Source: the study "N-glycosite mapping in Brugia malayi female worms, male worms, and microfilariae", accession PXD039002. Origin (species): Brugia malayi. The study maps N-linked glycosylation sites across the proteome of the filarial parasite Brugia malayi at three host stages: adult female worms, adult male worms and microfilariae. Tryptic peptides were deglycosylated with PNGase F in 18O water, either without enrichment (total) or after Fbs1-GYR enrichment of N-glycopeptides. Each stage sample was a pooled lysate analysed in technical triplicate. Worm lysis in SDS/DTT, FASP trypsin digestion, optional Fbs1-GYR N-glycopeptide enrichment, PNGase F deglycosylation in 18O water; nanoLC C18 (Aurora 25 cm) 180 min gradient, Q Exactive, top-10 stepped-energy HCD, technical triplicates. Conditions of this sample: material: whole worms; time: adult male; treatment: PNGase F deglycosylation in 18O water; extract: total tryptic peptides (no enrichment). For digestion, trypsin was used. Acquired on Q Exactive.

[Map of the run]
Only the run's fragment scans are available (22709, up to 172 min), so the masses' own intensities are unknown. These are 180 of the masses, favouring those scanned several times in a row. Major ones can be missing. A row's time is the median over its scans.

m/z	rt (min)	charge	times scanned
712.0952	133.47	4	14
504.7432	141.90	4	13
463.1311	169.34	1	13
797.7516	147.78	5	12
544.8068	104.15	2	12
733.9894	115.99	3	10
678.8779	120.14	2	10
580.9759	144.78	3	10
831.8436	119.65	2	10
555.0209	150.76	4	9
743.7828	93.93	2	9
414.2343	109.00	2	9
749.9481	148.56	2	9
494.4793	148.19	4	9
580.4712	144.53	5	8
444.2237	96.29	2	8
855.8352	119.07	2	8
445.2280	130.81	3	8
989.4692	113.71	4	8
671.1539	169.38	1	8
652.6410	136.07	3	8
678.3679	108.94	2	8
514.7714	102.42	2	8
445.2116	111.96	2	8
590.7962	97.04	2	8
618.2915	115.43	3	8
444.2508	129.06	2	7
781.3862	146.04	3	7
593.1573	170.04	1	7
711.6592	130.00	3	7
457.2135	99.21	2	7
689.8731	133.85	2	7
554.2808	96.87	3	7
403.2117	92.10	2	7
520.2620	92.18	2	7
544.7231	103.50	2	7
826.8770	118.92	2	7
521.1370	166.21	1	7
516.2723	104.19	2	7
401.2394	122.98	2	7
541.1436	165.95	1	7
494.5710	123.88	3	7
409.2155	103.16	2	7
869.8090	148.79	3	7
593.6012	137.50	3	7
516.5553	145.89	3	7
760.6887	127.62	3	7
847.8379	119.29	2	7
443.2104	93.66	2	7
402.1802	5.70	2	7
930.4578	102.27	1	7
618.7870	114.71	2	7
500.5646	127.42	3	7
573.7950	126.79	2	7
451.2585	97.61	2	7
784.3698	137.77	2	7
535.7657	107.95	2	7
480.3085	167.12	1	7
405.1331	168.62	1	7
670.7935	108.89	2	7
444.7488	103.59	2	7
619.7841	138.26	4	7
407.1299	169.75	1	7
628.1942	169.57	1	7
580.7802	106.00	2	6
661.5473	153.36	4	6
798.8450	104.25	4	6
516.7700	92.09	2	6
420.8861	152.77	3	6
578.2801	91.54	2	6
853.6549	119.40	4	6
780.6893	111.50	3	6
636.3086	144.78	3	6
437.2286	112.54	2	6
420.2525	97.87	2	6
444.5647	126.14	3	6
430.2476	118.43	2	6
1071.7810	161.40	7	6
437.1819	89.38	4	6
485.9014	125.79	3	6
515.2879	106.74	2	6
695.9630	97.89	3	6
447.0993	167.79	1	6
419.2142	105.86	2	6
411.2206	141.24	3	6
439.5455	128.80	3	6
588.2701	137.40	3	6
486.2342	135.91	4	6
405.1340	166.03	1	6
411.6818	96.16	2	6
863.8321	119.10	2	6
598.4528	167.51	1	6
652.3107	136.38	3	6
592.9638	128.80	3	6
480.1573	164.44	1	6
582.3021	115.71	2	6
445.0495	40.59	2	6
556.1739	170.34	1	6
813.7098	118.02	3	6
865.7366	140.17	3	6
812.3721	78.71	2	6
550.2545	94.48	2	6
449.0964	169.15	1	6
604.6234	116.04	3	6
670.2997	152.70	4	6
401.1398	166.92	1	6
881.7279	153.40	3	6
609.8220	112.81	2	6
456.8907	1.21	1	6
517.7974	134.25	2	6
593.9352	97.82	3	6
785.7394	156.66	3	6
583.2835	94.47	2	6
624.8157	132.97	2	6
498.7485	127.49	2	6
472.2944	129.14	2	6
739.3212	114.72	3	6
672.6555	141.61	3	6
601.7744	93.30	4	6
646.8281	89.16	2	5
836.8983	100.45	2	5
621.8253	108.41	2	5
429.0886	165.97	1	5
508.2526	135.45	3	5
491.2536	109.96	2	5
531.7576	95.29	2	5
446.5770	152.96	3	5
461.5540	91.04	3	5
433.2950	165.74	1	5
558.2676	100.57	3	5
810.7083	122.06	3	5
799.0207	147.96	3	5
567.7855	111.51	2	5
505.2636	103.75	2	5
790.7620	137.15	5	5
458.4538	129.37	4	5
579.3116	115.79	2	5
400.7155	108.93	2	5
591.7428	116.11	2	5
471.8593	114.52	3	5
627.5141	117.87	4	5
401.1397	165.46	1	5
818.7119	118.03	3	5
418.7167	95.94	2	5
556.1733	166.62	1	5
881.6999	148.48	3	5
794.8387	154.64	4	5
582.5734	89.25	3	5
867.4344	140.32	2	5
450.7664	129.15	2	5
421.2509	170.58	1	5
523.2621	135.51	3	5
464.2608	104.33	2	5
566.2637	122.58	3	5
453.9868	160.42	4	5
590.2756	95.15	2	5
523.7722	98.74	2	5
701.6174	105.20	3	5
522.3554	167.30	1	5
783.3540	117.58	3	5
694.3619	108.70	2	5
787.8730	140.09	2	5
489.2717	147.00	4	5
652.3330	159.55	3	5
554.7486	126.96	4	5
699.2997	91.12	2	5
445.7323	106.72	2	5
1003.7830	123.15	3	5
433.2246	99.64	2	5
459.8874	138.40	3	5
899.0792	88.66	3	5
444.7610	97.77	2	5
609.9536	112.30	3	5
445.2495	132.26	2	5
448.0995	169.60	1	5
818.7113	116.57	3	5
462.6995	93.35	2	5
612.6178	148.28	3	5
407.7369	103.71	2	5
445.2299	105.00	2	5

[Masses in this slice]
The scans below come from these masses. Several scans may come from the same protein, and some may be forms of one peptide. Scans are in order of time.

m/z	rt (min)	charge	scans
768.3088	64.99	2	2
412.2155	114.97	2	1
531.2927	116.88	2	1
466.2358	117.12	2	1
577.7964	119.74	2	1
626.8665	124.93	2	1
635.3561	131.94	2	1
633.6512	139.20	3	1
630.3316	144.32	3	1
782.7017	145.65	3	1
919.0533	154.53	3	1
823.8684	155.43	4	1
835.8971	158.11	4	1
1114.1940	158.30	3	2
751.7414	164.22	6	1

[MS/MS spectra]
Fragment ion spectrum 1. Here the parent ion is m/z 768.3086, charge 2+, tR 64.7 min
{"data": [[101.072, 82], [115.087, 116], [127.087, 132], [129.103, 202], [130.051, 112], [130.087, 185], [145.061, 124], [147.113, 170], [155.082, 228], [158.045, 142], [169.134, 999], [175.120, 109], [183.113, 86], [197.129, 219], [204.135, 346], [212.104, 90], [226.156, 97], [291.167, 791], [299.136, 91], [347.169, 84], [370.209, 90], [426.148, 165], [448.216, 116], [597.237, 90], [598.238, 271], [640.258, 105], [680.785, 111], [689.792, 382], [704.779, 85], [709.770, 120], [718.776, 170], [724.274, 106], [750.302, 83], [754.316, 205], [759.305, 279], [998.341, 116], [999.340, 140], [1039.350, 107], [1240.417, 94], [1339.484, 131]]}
Peak annotations: no ion series assigned
Likeliest peptide: not identified

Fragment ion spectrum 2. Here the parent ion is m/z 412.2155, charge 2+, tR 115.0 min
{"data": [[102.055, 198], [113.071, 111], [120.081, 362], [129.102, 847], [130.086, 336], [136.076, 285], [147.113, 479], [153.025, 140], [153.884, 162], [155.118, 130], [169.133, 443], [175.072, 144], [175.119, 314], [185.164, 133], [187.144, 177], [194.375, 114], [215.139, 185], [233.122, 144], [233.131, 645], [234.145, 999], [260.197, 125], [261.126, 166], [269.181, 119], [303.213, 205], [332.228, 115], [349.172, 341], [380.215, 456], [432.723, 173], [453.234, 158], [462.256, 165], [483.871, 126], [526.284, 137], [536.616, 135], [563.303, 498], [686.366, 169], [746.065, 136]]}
Peak annotations: 129.102 is y1-H2O | 130.086 is y1-NH3 | 147.113 is y1 | 233.131 is a2 | 234.145 is y2 | 261.126 is b2 | 349.172 is y3 | 380.215 is precursor-CH4SO 2+ | 462.256 is y4 | 526.284 is b5-CH4SO | 563.303 is y5
Likeliest peptide: M(ox)ITIDSK (near certain)
Protein: BMA-UNC-108 (Bma-unc-108, A0A0J9Y4F1)

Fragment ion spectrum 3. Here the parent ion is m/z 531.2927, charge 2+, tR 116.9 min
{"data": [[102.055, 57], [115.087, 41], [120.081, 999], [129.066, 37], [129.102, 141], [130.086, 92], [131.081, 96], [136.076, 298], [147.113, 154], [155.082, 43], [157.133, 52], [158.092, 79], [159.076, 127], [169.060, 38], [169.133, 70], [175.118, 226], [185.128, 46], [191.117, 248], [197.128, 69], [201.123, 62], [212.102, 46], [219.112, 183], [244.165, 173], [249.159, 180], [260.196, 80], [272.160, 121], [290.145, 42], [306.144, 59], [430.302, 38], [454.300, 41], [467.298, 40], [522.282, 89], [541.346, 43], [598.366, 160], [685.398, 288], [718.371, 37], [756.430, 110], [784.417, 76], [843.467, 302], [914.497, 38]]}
Peak annotations: 120.081 is imm F | 131.081 is int. AS-CO | 155.082 is int. GP | 158.092 is y1-NH3 | 159.076 is int. AS | 169.133 is int. PV-CO | 175.118 is y1 | 191.117 is a2 | 197.128 is int. PV | 212.102 is int. GGP | 219.112 is b2 | 306.144 is b3 | 467.298 is y4-NH3 | 522.282 is precursor-H2O 2+ | 541.346 is y5 | 598.366 is y6 | 685.398 is y7 | 756.430 is y8 | 843.467 is y9 | 914.497 is y10
Likeliest peptide: FASASGGPVIR (near certain)
Protein: Bm6307 (Bm1_14400, A0A0I9N3X1)

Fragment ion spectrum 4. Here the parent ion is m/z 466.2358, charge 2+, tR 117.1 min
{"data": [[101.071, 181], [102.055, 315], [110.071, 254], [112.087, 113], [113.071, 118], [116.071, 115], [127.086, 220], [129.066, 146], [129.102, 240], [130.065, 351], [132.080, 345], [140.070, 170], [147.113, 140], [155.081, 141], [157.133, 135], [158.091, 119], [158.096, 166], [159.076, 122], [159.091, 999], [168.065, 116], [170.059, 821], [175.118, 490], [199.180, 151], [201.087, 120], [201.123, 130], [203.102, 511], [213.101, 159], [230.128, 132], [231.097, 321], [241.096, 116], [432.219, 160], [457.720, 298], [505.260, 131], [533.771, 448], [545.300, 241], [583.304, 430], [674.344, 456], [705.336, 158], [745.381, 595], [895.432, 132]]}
Peak annotations: 101.071 is imm Q | 102.055 is imm E | 112.087 is imm R-NH3 | 158.091 is y1-NH3 | 159.091 is imm W | 175.118 is y1 | 230.128 is a2 | 432.219 is y3 | 457.720 is precursor-NH3 2+ | 545.300 is y4 | 674.344 is y5 | 745.381 is y6
Likeliest peptide: WAELQER (near certain)
Protein: Bm10153 (Bm10153, A0A0H5BRY2)

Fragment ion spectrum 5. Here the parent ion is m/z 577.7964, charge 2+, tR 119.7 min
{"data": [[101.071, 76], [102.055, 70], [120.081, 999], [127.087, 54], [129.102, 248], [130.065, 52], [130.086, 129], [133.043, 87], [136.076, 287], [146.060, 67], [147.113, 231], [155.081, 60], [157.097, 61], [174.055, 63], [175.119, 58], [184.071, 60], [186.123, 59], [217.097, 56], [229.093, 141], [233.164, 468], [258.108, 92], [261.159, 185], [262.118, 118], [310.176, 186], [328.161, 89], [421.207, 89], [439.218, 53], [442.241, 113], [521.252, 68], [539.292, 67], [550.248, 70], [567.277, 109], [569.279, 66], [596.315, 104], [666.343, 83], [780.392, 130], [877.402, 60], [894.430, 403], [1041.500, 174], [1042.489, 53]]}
Peak annotations: 101.071 is imm Q | 102.055 is imm E | 120.081 is imm F | 129.102 is y1-H2O | 130.086 is y1-NH3 | 136.076 is imm Y | 147.113 is y1 | 229.093 is int. NN | 233.164 is a2 | 258.108 is int. QE | 261.159 is b2 | 262.118 is int. FN | 310.176 is y2 | 328.161 is int. NNV | 421.207 is y3-H2O | 439.218 is y3 | 521.252 is y8 2+ | 550.248 is y4-NH3 | 567.277 is y4 | 569.279 is precursor-NH3 2+ | 666.343 is y5 | 780.392 is y6 | 877.402 is y7-NH3 | 894.430 is y7 | 1041.500 is y8
Likeliest peptide: IFNNVQEYK (near certain)
Protein: S-methyl-5'-thioadenosine phosphorylase (Bm1716, A0A0K0J2R9)

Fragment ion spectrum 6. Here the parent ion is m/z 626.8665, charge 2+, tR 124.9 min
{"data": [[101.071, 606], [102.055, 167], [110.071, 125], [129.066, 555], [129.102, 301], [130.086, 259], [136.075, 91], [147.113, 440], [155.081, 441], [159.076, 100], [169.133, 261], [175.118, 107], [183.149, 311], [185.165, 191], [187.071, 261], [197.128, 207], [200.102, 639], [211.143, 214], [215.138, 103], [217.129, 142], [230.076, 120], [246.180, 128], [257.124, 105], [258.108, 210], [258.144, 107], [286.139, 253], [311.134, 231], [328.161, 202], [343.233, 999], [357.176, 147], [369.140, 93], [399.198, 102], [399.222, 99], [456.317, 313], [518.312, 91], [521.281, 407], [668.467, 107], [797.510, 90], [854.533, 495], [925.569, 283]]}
Peak annotations: 101.071 is a2 | 102.055 is imm E | 129.066 is b2 | 129.102 is y1-H2O | 130.086 is y1-NH3 | 147.113 is y1 | 159.076 is int. GE-CO | 169.133 is int. PV-CO | 183.149 is int. LP-CO | 187.071 is int. GE | 197.128 is int. PV | 200.102 is b3 | 211.143 is int. LP | 246.180 is y2 | 257.124 is int. GAQ | 258.108 is int. AGE | 286.139 is int. GEV | 311.134 is b4-NH3 | 328.161 is b4 | 343.233 is y3 | 357.176 is int. AGEV | 399.198 is b5 | 399.222 is int. GEVI | 456.317 is y4 | 518.312 is y10-H2O 2+ | 668.467 is y6 | 797.510 is y7 | 854.533 is y8 | 925.569 is y9
Likeliest peptide: AGAQAGEVILPVK (near certain)
Protein: Bm5773 (Bm5773, A0A0J9Y206)

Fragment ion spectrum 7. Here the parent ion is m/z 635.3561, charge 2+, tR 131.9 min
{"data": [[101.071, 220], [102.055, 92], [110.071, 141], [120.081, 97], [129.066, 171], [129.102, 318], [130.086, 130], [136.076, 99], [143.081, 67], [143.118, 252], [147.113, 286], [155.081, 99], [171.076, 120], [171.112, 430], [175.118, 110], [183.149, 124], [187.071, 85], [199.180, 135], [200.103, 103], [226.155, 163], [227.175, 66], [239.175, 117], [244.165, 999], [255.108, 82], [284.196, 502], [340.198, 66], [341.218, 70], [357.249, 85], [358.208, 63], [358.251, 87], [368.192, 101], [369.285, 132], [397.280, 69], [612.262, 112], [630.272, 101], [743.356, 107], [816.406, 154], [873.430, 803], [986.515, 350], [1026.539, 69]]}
Peak annotations: 102.055 is imm E | 129.102 is y1-H2O | 130.086 is y1-NH3 | 143.118 is a2 | 147.113 is y1 | 171.112 is b2 | 199.180 is int. II-CO | 226.155 is y2-H2O | 227.175 is int. II | 244.165 is y2 | 284.196 is b3 | 341.218 is int. GIIG | 369.285 is a4 | 397.280 is b4 | 816.406 is y8 | 873.430 is y9 | 986.515 is y10 | 1026.539 is b11
Likeliest peptide: IGIIGGTGLEDPK (near certain)
Protein: S-methyl-5'-thioadenosine phosphorylase (Bm1716, A0A0K0J2R9)

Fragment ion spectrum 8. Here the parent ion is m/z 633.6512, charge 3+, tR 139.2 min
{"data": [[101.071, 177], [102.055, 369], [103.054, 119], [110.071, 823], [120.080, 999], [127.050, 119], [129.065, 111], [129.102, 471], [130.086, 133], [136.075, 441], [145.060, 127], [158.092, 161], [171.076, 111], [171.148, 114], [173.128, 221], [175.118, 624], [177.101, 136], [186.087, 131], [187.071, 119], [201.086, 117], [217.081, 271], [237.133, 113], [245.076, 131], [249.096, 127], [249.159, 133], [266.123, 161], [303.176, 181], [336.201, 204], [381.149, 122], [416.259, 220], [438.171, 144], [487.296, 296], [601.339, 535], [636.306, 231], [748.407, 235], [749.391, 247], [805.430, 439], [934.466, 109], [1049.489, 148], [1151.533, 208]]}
Peak annotations: 101.071 is imm Q | 102.055 is imm E | 110.071 is imm H | 120.080 is imm F | 158.092 is y1-NH3 | 171.148 is a2 | 175.118 is y1 | 186.087 is int. NA | 187.071 is int. EG | 217.081 is int. TD | 237.133 is int. VH | 245.076 is int. DE | 266.123 is int. HQ | 303.176 is y2 | 336.201 is b3 | 381.149 is int. HQD | 416.259 is y3 | 438.171 is int. HQDG | 487.296 is y4 | 601.339 is y5 | 636.306 is b6 | 748.407 is y6 | 749.391 is b7 | 805.430 is y7 | 934.466 is y8 | 1049.489 is y9 | 1151.533 is b11
Likeliest peptide: VVHQDGITDEGFNALQR (near certain)
Protein: Trehalose-phosphatase (Bm1_08695, A8NS89)

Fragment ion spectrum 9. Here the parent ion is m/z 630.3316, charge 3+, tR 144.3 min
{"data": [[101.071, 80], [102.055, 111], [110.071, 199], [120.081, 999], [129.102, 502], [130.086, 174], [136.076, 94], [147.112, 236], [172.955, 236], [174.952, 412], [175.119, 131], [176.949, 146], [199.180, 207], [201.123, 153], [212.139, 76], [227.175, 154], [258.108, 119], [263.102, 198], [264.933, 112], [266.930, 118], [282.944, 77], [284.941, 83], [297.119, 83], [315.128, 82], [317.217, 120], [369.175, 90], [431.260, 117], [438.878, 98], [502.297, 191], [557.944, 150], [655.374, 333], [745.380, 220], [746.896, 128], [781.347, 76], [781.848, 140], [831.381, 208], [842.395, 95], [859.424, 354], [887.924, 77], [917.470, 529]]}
Peak annotations: 101.071 is imm Q | 102.055 is imm E | 120.081 is imm F | 129.102 is y1-H2O | 130.086 is y1-NH3 | 147.112 is y1 | 258.108 is int. QE | 263.102 is int. FD | 297.119 is int. QEG-H2O | 315.128 is int. QEG | 317.217 is y3 | 431.260 is y4 | 502.297 is y5 | 655.374 is b6 | 745.380 is y7 | 842.395 is y8-NH3 | 859.424 is y8 | 917.470 is b8
Likeliest peptide: KIQEGVFDINNEANGIK (near certain)
Protein: BMA-UNC-108 (Bma-unc-108, A0A0J9Y4F1)

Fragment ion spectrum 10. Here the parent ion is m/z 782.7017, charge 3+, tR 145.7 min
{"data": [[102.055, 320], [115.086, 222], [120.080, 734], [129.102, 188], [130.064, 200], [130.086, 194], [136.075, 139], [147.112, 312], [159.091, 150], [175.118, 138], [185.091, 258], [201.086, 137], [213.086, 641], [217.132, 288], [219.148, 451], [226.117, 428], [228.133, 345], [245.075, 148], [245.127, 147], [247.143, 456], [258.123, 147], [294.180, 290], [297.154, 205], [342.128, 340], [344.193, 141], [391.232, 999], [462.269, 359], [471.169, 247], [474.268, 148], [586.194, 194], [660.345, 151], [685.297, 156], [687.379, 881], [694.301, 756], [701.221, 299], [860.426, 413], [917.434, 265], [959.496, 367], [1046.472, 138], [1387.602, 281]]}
Peak annotations: 102.055 is imm E | 120.080 is imm F | 129.102 is y1-H2O | 130.086 is y1-NH3 | 147.112 is y1 | 159.091 is imm W | 185.091 is int. PD-CO | 201.086 is int. AE | 213.086 is int. PD | 217.132 is int. PF-CO | 219.148 is a2 | 226.117 is int. PQ | 228.133 is int. VQ | 245.075 is int. DE | 245.127 is int. PF | 247.143 is b2 | 258.123 is int. WA | 294.180 is y2 | 297.154 is int. PQA | 342.128 is int. PDE | 344.193 is y6 2+ | 391.232 is y3 | 462.269 is y4 | 471.169 is int. PDEE | 474.268 is b4 | 586.194 is int. PDEED | 660.345 is b5 | 685.297 is y12-H2O 2+ | 687.379 is y6 | 694.301 is y12 2+ | 701.221 is int. PDEEDD | 860.426 is b7 | 917.434 is y8 | 959.496 is b8 | 1046.472 is y9 | 1387.602 is y12
Likeliest peptide: FVVQWAEVPDEEDDPQAPFK (near certain)
Protein: Bm5773 (Bm5773, A0A0J9Y206)

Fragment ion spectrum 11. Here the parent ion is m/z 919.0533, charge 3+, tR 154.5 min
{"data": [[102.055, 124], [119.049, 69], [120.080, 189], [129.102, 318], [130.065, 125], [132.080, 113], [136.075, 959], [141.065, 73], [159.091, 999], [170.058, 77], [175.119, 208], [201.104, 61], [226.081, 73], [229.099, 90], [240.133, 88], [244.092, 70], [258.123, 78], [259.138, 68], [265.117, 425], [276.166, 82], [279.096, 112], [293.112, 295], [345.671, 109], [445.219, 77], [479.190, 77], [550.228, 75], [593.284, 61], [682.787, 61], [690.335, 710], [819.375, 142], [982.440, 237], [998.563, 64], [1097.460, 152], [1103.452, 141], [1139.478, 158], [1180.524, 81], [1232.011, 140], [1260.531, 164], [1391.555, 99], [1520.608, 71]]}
Peak annotations: 102.055 is imm E | 136.075 is imm Y | 159.091 is imm W | 175.119 is y1 | 201.104 is int. PM-CO | 226.081 is int. NE-H2O | 229.099 is int. PM | 244.092 is int. NE | 258.123 is int. WA | 259.138 is y2-NH3 | 265.117 is a2 | 276.166 is y2 | 279.096 is int. YD | 293.112 is b2 | 345.671 is y5 2+ | 445.219 is y3-NH3 | 479.190 is b3 | 550.228 is b4 | 593.284 is y4 | 682.787 is b11 2+ | 690.335 is y5 | 819.375 is y6 | 982.440 is y7 | 1097.460 is y8 | 1103.452 is y17 2+ | 1232.011 is y19 2+ | 1260.531 is y9 | 1391.555 is y10 | 1520.608 is y11
Likeliest peptide: YEWANENAEKEMYDYEPMWTR (near certain)
Protein: BMA-PQN-22 (Bma-pqn-22, A0A4E9EU73)

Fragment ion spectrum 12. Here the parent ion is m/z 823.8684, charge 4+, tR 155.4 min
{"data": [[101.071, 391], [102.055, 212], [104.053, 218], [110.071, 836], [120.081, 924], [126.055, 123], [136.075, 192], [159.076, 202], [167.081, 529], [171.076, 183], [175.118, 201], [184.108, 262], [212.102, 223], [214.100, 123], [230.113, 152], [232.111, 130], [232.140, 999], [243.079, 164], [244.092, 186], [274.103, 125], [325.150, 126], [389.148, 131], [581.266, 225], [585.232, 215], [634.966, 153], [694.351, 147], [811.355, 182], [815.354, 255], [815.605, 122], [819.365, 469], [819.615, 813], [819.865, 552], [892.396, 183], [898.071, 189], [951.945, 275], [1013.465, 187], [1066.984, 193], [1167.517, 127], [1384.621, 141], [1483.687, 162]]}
Peak annotations: 101.071 is a1 | 102.055 is imm E | 104.053 is imm M | 110.071 is imm H | 120.081 is imm F | 175.118 is y1 | 184.108 is int. PN-CO | 212.102 is int. PN | 230.113 is int. QT | 232.111 is a2 | 232.140 is y2 | 243.079 is b2-NH3 | 244.092 is int. EN | 389.148 is b3 | 581.266 is y5 | 585.232 is b5-NH3 | 634.966 is y17 3+ | 694.351 is y6 | 819.365 is precursor-H2O 4+ | 819.615 is precursor-NH3 4+ | 819.865 is precursor-NH3 4+ isotope | 951.945 is y17 2+ | 1013.465 is y9 | 1167.517 is y21 2+ | 1384.621 is y12 | 1483.687 is y13
Likeliest peptide: QMENVQTQAMNDPNAHVFSHSTMISFDGR (very likely)
Protein: Bm6307 (Bm1_14400, A0A0I9N3X1)

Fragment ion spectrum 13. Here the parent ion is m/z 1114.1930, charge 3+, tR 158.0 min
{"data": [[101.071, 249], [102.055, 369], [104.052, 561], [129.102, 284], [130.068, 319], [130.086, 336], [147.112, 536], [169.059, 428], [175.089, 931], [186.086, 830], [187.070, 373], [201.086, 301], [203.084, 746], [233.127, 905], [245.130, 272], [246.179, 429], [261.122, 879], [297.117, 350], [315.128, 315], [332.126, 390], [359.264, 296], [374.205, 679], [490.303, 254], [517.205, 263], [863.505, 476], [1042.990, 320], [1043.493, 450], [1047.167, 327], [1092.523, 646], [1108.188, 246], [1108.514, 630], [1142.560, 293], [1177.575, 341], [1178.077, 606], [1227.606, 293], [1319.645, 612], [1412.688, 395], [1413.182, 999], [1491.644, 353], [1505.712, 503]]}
Peak annotations: 101.071 is imm Q | 102.055 is imm E | 104.052 is imm M | 129.102 is y1-H2O | 130.086 is y1-NH3 | 147.112 is y1 | 169.059 is int. EG-H2O | 175.089 is a2 | 186.086 is int. GQ | 187.070 is int. EG | 201.086 is int. AE | 203.084 is b2 | 233.127 is int. PY-CO | 245.130 is int. LM | 246.179 is y2 | 261.122 is int. PY | 297.117 is int. EGQ-H2O | 315.128 is int. EGQ | 332.126 is b3 | 359.264 is y3 | 374.205 is int. PYL | 490.303 is y4 | 517.205 is b5 | 863.505 is y7 | 1042.990 is y17 2+ | 1043.493 is y17 2+ isotope | 1092.523 is y18 2+ | 1108.188 is precursor-H2O 3+ | 1108.514 is precursor-NH3 3+ | 1177.575 is y20 2+ | 1178.077 is y20 2+ isotope | 1319.645 is y23 2+ | 1412.688 is y25 2+ | 1413.182 is y25 2+ isotope | 1491.644 is b27 2+
Likeliest peptide: MAEGQGEGQVAVVEYRDEEDGEVPYLMLVK (very likely)
Protein: Translationally-controlled tumor protein homolog (bma-tct-1, A0A0J9Y3B9)

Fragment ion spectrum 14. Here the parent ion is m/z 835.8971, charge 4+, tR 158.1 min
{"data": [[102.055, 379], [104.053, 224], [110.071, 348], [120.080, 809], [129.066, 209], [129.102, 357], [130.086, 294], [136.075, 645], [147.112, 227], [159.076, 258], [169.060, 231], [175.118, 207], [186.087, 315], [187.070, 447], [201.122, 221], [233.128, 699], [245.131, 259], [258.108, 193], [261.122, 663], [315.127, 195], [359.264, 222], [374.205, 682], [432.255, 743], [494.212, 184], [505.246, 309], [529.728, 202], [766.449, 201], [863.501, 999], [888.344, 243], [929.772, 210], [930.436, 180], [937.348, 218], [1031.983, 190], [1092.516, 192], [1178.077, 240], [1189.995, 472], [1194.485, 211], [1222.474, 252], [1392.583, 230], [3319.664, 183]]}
The same neutral mass as scan 13, at another charge and at about the same time. The peaks in common include scan 13's y1, y3, y7 and y18 2+.
Peak annotations: 102.055 is imm E | 104.053 is imm M | 129.102 is y1-H2O | 130.086 is y1-NH3 | 136.075 is imm Y | 147.112 is y1 | 258.108 is int. AEG | 315.127 is int. EGQ | 359.264 is y3 | 374.205 is int. PYL | 432.255 is y7 2+ | 505.246 is int. PYLM | 766.449 is y6 | 863.501 is y7 | 888.344 is b9 | 1092.516 is y18 2+ | 1189.995 is b22 2+
Likeliest peptide: MAEGQGEGQVAVVEYRDEEDGEVPYLMLVK (toss-up)
Protein: Translationally-controlled tumor protein homolog (bma-tct-1, A0A0J9Y3B9), if the peptide is right

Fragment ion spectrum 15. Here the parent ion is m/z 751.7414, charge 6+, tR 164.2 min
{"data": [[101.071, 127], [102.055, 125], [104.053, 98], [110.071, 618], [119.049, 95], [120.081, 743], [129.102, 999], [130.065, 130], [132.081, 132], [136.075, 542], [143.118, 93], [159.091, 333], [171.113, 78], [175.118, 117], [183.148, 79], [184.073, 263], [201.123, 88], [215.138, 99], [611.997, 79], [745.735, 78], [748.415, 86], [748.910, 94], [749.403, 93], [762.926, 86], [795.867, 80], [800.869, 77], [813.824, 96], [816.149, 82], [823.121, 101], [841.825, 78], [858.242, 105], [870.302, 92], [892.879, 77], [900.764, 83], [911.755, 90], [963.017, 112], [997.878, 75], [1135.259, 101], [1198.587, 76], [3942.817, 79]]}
Peak annotations: no ion series assigned
Likeliest peptide: unassigned

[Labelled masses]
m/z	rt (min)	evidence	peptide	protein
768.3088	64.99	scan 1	not assigned	-
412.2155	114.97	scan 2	M(ox)ITIDSK	Bma-unc-108
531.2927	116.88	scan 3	FASASGGPVIR	Bm6307 (A0A0I9N3X1)
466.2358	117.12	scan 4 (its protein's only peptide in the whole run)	WAELQER	Bm10153 (A0A0H5BRY2) (rests on one peptide)
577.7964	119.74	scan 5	IFNNVQEYK	S-methyl-5'-thioadenosine phosphorylase (A0A0K0J2R9)
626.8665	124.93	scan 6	AGAQAGEVILPVK	Bm5773 (A0A0J9Y206)
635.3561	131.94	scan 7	IGIIGGTGLEDPK	S-methyl-5'-thioadenosine phosphorylase (A0A0K0J2R9)
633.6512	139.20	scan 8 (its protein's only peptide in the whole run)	VVHQDGITDEGFNALQR	Bm1_08695 (rests on one peptide)
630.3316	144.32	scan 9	KIQEGVFDINNEANGIK	Bma-unc-108
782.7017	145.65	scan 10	FVVQWAEVPDEEDDPQAPFK	Bm5773 (A0A0J9Y206)
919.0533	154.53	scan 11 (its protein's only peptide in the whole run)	YEWANENAEKEMYDYEPMWTR	Bma-pqn-22 (rests on one peptide)
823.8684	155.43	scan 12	QMENVQTQAMNDPNAHVFSHSTMISFDGR	Bm6307 (A0A0I9N3X1)
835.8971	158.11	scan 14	MAEGQGEGQVAVVEYRDEEDGEVPYLMLVK (uncertain)	bma-tct-1, if the peptide is right
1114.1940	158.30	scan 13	MAEGQGEGQVAVVEYRDEEDGEVPYLMLVK	bma-tct-1
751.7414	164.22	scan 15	not assigned	-

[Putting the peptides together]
- Scans 2 and 9: 2 peptides of BMA-UNC-108 (Bma-unc-108, A0A0J9Y4F1). These scans cover residues 47-53 and 170-186 of its 212 residues.
- Scans 3 and 12: 2 peptides of Bm6307 (Bm1_14400, A0A0I9N3X1). These scans cover residues 84-112 and 269-279 of its 308 residues.
- Scans 5 and 7: 2 peptides of S-methyl-5'-thioadenosine phosphorylase (Bm1716, A0A0K0J2R9). These scans cover residues 5-26 of its 283 residues.
- Scans 6 and 10: 2 peptides of Bm5773 (Bm5773, A0A0J9Y206). These scans cover residues 74-106 of its 108 residues.